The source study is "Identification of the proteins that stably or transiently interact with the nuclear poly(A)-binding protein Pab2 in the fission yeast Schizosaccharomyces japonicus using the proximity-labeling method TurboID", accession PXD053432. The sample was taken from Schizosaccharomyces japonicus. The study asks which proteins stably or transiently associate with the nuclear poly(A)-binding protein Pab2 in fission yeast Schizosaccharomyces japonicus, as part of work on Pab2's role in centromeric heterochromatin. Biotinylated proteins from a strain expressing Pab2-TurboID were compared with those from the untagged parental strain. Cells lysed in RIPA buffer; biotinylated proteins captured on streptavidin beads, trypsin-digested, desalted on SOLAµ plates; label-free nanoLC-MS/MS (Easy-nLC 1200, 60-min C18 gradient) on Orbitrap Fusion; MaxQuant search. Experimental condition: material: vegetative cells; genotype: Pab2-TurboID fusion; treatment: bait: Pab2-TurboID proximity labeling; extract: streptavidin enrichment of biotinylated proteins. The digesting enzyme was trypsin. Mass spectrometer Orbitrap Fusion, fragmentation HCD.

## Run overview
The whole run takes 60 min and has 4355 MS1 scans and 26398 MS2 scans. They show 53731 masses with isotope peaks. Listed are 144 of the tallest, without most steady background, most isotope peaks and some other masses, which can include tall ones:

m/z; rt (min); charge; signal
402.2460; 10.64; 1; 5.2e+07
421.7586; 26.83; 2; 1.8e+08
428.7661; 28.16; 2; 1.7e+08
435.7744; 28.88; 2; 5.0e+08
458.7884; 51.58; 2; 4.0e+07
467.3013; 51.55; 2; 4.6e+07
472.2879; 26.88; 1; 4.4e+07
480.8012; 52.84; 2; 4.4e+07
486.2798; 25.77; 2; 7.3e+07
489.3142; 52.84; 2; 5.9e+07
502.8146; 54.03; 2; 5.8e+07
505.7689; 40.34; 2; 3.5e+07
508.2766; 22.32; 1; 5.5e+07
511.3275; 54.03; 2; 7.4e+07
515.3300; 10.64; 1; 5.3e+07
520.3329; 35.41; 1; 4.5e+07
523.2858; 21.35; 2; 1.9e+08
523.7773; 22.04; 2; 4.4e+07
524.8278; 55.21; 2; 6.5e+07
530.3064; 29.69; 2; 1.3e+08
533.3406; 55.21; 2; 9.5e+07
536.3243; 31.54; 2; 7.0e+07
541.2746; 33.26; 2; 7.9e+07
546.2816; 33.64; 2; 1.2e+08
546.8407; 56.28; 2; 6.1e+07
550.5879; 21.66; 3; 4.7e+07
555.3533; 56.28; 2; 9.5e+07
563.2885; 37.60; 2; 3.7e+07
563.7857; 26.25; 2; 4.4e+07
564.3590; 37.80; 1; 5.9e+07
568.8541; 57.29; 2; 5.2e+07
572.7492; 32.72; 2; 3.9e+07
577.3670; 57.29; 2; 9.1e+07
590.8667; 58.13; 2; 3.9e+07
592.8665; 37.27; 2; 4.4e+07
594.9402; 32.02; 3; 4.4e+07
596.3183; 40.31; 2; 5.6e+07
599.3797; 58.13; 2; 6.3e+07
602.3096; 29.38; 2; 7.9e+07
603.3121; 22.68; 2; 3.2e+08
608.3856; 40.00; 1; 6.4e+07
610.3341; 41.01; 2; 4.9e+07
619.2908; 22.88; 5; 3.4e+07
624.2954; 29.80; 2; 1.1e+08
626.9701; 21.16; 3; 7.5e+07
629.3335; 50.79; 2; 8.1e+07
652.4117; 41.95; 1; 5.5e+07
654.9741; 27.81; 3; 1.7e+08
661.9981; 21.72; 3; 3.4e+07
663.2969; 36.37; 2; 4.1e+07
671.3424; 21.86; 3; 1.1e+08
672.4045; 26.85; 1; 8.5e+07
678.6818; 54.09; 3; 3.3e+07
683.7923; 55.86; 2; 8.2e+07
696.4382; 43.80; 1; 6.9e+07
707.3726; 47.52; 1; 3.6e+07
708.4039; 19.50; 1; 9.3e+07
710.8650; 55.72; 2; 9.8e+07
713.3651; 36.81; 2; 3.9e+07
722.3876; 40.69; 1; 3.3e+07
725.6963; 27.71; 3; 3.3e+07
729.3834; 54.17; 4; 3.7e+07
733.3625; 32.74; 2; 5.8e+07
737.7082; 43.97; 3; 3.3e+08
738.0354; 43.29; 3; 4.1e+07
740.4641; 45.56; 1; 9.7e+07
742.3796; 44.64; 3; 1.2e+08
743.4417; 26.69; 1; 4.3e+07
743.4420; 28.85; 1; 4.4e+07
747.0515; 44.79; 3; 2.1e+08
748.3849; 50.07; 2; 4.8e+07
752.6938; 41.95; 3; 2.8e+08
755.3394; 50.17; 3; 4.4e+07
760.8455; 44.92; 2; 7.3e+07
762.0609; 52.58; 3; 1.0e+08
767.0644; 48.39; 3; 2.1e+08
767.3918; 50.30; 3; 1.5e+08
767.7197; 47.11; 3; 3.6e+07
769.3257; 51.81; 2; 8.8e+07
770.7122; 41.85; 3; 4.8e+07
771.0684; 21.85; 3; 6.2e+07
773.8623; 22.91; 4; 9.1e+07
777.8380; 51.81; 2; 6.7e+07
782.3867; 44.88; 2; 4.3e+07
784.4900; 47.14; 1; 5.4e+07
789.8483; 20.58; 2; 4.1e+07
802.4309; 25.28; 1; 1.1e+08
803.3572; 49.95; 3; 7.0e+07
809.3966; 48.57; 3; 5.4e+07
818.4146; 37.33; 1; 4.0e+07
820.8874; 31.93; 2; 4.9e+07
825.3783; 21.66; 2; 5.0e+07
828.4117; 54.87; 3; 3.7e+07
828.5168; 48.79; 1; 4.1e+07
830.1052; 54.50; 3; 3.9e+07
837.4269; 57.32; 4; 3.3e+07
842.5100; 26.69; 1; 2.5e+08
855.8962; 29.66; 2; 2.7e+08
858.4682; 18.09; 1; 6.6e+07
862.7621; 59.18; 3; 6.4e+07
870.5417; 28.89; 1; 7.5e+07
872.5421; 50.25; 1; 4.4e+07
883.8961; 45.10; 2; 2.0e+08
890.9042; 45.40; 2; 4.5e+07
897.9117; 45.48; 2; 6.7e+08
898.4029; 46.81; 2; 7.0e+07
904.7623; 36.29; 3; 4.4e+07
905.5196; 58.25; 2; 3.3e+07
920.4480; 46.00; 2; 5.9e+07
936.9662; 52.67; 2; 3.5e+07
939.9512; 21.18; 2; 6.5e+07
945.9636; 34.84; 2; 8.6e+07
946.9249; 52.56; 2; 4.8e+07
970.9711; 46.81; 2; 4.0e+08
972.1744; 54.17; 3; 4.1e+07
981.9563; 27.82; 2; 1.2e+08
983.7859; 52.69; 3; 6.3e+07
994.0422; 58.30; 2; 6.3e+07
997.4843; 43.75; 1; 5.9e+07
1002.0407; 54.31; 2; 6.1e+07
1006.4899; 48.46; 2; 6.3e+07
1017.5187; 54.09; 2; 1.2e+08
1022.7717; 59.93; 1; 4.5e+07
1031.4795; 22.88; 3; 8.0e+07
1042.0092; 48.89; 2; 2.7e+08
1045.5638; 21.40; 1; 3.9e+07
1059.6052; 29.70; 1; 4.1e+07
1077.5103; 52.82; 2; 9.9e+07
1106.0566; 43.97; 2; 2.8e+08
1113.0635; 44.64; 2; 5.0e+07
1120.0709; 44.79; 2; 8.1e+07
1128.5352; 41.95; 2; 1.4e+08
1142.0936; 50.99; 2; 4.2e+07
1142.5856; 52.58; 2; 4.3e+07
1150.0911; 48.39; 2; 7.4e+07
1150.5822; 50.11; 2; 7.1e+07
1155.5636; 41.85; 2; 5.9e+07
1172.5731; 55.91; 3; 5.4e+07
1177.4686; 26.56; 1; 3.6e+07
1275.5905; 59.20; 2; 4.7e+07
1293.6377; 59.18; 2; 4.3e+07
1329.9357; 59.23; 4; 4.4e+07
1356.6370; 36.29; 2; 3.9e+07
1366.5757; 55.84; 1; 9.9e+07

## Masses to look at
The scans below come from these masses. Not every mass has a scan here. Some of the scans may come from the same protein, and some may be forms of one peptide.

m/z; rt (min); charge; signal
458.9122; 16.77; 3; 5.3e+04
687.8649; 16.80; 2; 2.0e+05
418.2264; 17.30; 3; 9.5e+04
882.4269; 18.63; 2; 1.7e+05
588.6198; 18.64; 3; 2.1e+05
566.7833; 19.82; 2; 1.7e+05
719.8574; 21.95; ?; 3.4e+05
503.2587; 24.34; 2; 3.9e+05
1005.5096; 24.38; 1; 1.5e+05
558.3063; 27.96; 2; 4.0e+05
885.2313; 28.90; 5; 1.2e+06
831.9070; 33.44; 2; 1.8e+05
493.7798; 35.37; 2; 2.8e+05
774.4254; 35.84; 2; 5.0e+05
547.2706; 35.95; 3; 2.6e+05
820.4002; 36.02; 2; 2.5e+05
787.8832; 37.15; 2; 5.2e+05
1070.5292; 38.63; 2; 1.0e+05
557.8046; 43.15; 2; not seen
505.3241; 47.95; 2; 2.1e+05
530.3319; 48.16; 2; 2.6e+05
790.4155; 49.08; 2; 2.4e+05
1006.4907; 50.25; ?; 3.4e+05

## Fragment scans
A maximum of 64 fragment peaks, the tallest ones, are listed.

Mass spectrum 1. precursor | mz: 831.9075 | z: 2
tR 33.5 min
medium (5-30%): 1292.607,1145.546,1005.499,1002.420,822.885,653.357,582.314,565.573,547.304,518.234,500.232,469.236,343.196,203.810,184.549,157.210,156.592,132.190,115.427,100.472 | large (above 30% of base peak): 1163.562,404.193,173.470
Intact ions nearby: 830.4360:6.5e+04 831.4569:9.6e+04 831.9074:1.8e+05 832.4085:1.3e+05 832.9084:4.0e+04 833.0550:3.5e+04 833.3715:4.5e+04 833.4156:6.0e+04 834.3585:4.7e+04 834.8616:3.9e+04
Labelled peaks:
ion	m/z
y5	547.304
y9	1005.499
y11	1163.562
y12	1292.607
b5	500.232
y11-H2O	1145.546
parent-H2O++	822.885
Proposed peptides: {"AGELEGTEDTITVEAK": "90%"}
From: Cell division control protein Cdc5 (cdc5, B6JXU5)

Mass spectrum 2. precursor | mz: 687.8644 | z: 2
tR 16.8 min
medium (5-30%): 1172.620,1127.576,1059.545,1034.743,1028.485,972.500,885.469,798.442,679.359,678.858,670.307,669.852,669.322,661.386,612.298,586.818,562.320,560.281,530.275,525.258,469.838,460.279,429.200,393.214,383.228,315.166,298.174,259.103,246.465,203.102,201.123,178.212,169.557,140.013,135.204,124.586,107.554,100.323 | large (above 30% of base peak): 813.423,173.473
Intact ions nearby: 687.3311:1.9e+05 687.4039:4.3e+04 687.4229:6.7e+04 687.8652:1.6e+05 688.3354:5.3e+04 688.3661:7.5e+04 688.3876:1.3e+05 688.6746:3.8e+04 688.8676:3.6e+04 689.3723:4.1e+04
Labelled peaks:
ion	m/z
y5	562.320
y6	661.386
y7	798.442
y8	885.469
y9	972.500
y10	1059.545
y10++	530.275
y11	1172.620
y11++	586.818
b2	203.102
b8	813.423
b10	1028.485
b11	1127.576
b3-H2O	298.174
parent-H2O++	678.858
parent-NH3++	679.359
int. LS	201.123
int. VSQ	315.166
Proposed peptides: {"TTLSSSHVSQVTK": "99%"}
From: MSP domain-containing protein (scs2, B6K3I5)

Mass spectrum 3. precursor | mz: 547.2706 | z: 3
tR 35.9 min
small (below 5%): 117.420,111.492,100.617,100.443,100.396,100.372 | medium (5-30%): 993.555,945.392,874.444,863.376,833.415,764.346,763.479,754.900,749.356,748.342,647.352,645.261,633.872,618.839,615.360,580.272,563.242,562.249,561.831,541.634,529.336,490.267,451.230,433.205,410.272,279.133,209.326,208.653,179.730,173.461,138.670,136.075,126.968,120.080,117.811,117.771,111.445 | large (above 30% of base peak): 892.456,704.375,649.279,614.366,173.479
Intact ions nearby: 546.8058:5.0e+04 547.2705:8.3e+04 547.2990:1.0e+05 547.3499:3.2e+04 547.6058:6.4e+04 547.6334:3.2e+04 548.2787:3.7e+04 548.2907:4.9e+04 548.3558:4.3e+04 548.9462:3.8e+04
Labelled peaks:
ion	m/z
y3	433.205
y4	562.249
y5	649.279
y6	748.342
y7	863.376
b4	410.272
b6	614.366
b8	892.456
b8-H2O	874.444
imm(F)	120.080
imm(Y)	136.075
Proposed peptides: {"KPALGFYDVSEEER": "99%"}
From: Cell division control protein Cdc5 (cdc5, B6JXU5)

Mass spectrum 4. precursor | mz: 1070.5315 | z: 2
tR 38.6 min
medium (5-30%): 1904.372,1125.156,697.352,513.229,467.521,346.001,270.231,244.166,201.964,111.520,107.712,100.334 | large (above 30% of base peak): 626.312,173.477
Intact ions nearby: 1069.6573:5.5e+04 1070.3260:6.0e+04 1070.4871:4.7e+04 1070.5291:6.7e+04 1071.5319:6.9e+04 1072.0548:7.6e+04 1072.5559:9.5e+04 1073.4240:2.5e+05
Labelled peaks:
ion	m/z
y2	244.166
b5	513.229
b6	626.312
b7	697.352
Proposed peptides: {"[Gln->pyro-Glu]-QTTAQLAAGNSENTVAGGIEPK": "60%"}
From: MSP domain-containing protein (scs2, B6K3I5), if the peptide is right

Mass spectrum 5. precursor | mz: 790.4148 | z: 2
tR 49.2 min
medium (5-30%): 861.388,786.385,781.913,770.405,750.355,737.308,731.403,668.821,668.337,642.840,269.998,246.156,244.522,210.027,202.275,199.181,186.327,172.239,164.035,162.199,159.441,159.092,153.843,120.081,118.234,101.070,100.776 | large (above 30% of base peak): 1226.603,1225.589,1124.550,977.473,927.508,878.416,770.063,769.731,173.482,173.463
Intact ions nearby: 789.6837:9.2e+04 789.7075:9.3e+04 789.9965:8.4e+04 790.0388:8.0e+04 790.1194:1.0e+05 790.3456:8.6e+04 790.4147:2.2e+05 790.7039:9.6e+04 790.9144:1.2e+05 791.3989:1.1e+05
Labelled peaks:
ion	m/z
y2	246.156
y6	750.355
y7	878.416
y8	977.473
y9	1124.550
y10	1225.589
y7-NH3	861.388
y11-H2O++	668.337
y11-NH3++	668.821
b8-NH3	927.508
a2	199.181
parent-NH3++	781.913
imm(Q)	101.070
imm(F)	120.081
y10 13C	1226.603
Proposed peptides: {"LLQTFVQNFQDAR": "99%"}
From: Tryptophan--tRNA ligase, cytoplasmic (wrs1, B6JY63)

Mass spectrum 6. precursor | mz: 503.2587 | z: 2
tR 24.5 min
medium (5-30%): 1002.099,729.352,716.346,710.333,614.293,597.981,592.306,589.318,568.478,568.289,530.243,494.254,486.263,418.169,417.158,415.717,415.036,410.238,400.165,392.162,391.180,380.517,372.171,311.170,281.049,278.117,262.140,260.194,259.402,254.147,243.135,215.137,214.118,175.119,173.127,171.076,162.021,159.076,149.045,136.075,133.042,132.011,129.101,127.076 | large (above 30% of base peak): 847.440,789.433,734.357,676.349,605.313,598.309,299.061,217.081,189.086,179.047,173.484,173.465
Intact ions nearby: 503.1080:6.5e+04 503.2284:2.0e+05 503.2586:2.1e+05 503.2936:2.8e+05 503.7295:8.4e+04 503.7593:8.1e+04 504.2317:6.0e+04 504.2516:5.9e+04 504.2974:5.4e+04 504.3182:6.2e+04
Labelled peaks:
ion	m/z
y2	262.140
y3	391.180
y5	605.313
y6	734.357
y7	847.440
b2	159.076
y1-H2O	129.101
y6-H2O	716.346
b3-H2O	254.147
parent-H2O++	494.254
Proposed peptides: {"GTLETIEDK": "85%"}
From: MSP domain-containing protein (scs2, B6K3I5)

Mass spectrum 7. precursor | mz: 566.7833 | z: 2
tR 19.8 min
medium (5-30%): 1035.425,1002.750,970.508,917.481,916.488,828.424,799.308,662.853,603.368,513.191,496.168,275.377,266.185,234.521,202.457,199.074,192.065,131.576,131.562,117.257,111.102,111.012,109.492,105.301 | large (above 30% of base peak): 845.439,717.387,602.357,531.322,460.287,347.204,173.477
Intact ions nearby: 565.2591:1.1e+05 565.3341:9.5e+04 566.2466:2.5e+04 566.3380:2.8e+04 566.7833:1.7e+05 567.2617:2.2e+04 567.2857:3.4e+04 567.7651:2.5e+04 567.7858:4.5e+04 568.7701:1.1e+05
Labelled peaks:
ion	m/z
y3	347.204
y4	460.287
y5	531.322
y6	602.357
y7	717.387
y8	845.439
y9	916.488
y8-NH3	828.424
b2-H2O	199.074
b5-H2O	513.191
Proposed peptides: {"ESAQDAALTAR": "99%"}
From: MSP domain-containing protein (scs2, B6K3I5)

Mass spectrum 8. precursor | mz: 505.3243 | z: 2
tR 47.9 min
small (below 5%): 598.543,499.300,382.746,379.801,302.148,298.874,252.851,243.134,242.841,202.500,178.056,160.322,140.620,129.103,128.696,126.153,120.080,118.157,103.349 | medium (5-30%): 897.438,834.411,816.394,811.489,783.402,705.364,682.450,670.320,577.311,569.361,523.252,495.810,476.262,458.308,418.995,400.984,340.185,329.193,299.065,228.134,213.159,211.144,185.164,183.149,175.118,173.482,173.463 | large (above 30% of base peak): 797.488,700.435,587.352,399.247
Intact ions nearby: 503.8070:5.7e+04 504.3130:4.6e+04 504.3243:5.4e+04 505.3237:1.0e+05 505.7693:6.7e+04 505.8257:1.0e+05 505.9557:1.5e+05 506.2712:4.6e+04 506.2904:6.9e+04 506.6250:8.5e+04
Labelled peaks:
ion	m/z
y1	175.118
y4	458.308
y5	587.352
y6	700.435
y7	797.488
y7++	399.247
b2	213.159
a2	185.164
int. LP-CO	183.149
int. LP	211.144
int. IE	243.134
int. PIE	340.185
Proposed peptides: {"VLPIEAIVR": "99%"}
From: Phosphoribosylaminoimidazole-succinocarboxamide synthase (ade7, B6K296)
Apparently also in the isolation window: KVVLEIEQTFGPR, 3+, precursor 505.96. Ions: y3 329.193, y4 476.262, y5 577.311, b6 682.450, y6 705.364, b7 811.489, y7 834.411

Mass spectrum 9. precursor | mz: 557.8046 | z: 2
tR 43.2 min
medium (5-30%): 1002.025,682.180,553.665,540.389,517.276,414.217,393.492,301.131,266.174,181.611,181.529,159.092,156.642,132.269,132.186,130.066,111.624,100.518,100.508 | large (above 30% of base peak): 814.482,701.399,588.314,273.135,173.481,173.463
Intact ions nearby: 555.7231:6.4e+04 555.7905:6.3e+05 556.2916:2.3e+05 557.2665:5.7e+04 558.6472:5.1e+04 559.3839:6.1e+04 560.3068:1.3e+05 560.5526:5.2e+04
Labelled peaks:
ion	m/z
y4	517.276
y5	588.314
y6	701.399
y7	814.482
b2	301.131
b3	414.217
a2	273.135
imm(W)	159.092
Proposed peptides: {"NWLIAENVR": "99%"}
From: Phosphoribosylaminoimidazole-succinocarboxamide synthase (ade7, B6K296)

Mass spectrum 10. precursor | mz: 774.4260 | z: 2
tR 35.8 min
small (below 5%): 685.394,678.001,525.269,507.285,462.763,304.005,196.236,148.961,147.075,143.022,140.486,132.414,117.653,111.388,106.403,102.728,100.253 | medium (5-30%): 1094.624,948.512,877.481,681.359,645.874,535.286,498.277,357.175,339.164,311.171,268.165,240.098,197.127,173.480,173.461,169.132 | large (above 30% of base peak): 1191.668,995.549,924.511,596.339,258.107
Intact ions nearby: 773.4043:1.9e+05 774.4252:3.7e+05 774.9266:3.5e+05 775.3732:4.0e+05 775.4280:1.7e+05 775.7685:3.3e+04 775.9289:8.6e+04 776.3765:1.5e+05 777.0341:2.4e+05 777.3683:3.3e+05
Labelled peaks:
ion	m/z
y7	685.394
y10	924.511
y10++	462.763
y11	995.549
y11++	498.277
y12	1094.624
y13	1191.668
y13++	596.339
y14++	645.874
b2	258.107
b3	357.175
b2-H2O	240.098
b3-H2O	339.164
b5-H2O	535.286
int. VP-CO	169.132
int. VP	197.127
int. PVA	268.165
int. APAA	311.171
Proposed peptides: {"EQVPVAPAAADAIAPK": "90%"}
From: MSP domain-containing protein (scs2, B6K3I5)

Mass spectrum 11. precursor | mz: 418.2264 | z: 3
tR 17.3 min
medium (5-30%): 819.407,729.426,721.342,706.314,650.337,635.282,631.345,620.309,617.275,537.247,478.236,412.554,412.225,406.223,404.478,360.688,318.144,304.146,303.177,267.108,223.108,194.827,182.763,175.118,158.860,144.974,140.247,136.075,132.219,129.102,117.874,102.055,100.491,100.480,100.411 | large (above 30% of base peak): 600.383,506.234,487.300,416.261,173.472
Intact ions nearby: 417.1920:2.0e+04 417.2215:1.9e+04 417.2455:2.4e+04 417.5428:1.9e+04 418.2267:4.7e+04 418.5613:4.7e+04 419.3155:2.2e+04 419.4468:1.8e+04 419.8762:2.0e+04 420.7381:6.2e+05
Labelled peaks:
ion	m/z
y1	175.118
y2	303.177
y3	416.261
y4	487.300
y5	600.383
y6	729.426
b4-H2O	506.234
b5-H2O	635.282
b5-H2O++	318.144
b7-H2O	819.407
a1	102.055
parent-H2O+++	412.225
parent-NH3+++	412.554
int. EH	267.108
Proposed peptides: {"EKEHELALQR": "99%"}
From: Cell division control protein Cdc5 (cdc5, B6JXU5)

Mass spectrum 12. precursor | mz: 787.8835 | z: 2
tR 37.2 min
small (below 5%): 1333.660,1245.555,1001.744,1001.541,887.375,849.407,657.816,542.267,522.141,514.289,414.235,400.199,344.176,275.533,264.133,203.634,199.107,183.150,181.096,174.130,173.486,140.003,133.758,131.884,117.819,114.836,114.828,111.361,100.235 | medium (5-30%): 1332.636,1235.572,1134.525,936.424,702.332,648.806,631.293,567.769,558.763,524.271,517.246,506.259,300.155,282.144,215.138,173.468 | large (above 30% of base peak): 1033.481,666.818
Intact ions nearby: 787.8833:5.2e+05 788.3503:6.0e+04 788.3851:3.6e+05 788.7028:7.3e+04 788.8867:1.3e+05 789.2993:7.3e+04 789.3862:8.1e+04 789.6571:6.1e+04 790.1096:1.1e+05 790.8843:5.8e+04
Labelled peaks:
ion	m/z
y5	631.293
y6	702.332
y7	849.407
y8	936.424
y9	1033.481
y9++	517.246
y10	1134.525
y10++	567.769
y11	1235.572
y12	1332.636
y12++	666.818
y10-H2O++	558.763
y12-H2O++	657.816
b5-H2O	524.271
a2	215.138
int. PT-H2O	181.096
int. PT	199.107
int. PTT-H2O	282.144
int. PTT	300.155
Proposed peptides: {"ELPTTPSFAPEEEK": "99%"}
From: MSP domain-containing protein (scs2, B6K3I5)

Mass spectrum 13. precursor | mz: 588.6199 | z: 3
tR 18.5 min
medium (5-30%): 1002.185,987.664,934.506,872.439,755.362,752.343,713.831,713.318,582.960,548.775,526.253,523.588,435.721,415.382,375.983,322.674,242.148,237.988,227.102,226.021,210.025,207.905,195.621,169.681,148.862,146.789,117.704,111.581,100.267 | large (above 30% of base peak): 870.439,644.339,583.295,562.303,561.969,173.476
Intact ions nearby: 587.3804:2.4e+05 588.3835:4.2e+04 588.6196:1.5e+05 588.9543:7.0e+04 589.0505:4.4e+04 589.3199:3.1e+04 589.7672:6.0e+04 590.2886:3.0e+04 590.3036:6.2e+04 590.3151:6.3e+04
Labelled peaks:
ion	m/z
y5	644.339
y5++	322.674
y7	870.439
y7++	435.721
y9++	548.775
y6-H2O	755.362
Proposed peptides: {"AAPVEAEPEPEPEDKR": "90%"}
From: MSP domain-containing protein (scs2, B6K3I5)

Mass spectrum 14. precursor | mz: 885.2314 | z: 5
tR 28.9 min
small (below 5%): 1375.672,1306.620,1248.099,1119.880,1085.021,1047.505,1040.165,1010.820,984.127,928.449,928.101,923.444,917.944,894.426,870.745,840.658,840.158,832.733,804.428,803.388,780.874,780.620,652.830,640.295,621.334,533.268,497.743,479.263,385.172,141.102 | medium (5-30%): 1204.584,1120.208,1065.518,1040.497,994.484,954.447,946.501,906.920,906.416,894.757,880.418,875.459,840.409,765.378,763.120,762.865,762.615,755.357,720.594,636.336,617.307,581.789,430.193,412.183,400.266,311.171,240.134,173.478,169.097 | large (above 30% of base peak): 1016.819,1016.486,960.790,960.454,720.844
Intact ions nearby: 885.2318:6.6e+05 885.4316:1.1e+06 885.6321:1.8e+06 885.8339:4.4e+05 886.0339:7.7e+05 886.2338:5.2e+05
Labelled peaks: none
Proposed peptides: unassigned

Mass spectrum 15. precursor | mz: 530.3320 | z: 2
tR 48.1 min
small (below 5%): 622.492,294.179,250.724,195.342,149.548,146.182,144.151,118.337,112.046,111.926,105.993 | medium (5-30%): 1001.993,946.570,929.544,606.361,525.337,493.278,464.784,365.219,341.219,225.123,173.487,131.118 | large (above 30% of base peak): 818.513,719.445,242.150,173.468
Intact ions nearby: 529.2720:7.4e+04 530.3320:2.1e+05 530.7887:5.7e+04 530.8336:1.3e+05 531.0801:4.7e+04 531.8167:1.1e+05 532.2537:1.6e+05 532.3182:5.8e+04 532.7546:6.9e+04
Labelled peaks:
ion	m/z
y2	294.179
y3	365.219
y4	493.278
y5	606.361
y6	719.445
y7	818.513
y8	946.570
b2	242.150
b3	341.219
y8-NH3	929.544
b2-NH3	225.123
Proposed peptides: {"IQVLLQAFK": "99%"}
From: MSP domain-containing protein (scs2, B6K3I5)

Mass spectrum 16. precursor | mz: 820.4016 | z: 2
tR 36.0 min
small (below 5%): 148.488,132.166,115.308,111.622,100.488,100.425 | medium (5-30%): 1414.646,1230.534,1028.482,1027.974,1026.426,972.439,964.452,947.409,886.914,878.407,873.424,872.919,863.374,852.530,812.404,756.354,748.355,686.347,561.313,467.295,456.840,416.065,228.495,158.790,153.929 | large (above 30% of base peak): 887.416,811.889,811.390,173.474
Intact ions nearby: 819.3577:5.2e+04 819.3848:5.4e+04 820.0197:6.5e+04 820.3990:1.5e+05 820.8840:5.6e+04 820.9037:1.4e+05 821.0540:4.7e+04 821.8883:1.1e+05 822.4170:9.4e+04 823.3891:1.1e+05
Labelled peaks:
ion	m/z
y6	748.355
y7	863.374
y8	1026.426
y10	1230.534
y12	1414.646
y13++	756.354
b5	467.295
parent-H2O++	811.390
parent-NH3++	811.889
Proposed peptides: {"KPALGFYDVSEEER": "99%"}
From: Cell division control protein Cdc5 (cdc5, B6JXU5)

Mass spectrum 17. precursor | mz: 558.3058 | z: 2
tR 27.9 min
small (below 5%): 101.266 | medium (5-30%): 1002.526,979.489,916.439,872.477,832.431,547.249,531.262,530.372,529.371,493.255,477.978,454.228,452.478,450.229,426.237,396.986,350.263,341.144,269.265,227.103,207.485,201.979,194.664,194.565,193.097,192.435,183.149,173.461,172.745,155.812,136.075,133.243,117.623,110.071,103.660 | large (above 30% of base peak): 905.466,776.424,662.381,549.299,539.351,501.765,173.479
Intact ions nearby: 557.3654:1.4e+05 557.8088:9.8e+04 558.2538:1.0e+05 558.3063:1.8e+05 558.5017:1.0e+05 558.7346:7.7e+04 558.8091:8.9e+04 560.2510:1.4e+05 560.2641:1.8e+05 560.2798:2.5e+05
Labelled peaks:
ion	m/z
y4	450.229
y5	549.299
y6	662.381
y7	776.424
y8	905.466
y9	1002.526
y9++	501.765
b4	454.228
y9-NH3++	493.255
a2	183.149
a4	426.237
int. PE	227.103
int. PEN	341.144
Proposed peptides: {"LPENIVSSTR": "99%"}
From: Phosphoribosylaminoimidazole-succinocarboxamide synthase (ade7, B6K296)

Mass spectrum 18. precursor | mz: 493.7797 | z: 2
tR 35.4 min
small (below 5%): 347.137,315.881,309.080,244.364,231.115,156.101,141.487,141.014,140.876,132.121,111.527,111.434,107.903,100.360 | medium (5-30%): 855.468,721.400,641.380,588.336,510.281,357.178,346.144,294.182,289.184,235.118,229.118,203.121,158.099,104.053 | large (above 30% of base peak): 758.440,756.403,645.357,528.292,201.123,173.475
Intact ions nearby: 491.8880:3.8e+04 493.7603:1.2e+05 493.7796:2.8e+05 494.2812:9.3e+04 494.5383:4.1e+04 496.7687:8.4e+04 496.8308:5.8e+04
Labelled peaks:
ion	m/z
y3	289.184
y6	588.336
y7	645.357
y8	758.440
b2	229.118
a2	201.123
int. IGAD	357.178
Proposed peptides: {"DIIGADLAAK": "90%"}
From: Phosphoribosylaminoimidazole-succinocarboxamide synthase (ade7, B6K296)
Apparently also in the isolation window: MVDIPHFK, 2+, precursor 493.76. Ions: b2 231.115, y2 294.182, b3 346.144, y4 528.292, y5 641.380, y6 756.403, y7 855.468

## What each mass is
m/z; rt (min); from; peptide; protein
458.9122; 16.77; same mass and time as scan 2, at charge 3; TTLSSSHVSQVTK; scs2
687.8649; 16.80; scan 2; TTLSSSHVSQVTK; scs2
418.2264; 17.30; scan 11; EKEHELALQR; cdc5
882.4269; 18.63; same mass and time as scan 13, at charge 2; AAPVEAEPEPEPEDKR; scs2
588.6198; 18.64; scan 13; AAPVEAEPEPEPEDKR; scs2
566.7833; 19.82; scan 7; ESAQDAALTAR; scs2
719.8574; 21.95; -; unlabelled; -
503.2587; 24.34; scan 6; GTLETIEDK; scs2
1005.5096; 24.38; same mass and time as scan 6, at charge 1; GTLETIEDK; scs2
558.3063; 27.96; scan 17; LPENIVSSTR; ade7
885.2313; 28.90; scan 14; unlabelled; -
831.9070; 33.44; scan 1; AGELEGTEDTITVEAK; cdc5
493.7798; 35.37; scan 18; DIIGADLAAK; ade7
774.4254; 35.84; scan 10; EQVPVAPAAADAIAPK; scs2
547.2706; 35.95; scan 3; KPALGFYDVSEEER; cdc5
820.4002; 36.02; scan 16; KPALGFYDVSEEER; cdc5
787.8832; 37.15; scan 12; ELPTTPSFAPEEEK; scs2
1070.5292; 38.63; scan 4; [Gln->pyro-Glu]-QTTAQLAAGNSENTVAGGIEPK (uncertain); scs2, if the peptide is right
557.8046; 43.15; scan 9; NWLIAENVR; ade7
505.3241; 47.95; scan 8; VLPIEAIVR; ade7
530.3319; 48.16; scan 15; IQVLLQAFK; scs2
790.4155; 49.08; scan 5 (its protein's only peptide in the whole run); LLQTFVQNFQDAR; wrs1 (rests on one peptide)
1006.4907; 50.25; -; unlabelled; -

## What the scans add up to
- Scans 1, 3, 11 and 16: 3 peptides of Cell division control protein Cdc5 (cdc5, B6JXU5). These scans cover residues 230-243, 370-385 and 530-539 of its 771 residues.
- Scans 2, 6, 7, 10, 12, 13 and 15: 7 peptides of MSP domain-containing protein (scs2, B6K3I5). These scans cover residues 62-70, 210-238, 306-335, 351-359 and 434-444 of its 516 residues. Scan 4 may belong here too.
- Scans 8, 9, 17 and 18: 4 peptides of Phosphoribosylaminoimidazole-succinocarboxamide synthase (ade7, B6K296). These scans cover residues 110-118, 176-185, 259-267 and 274-283 of its 300 residues.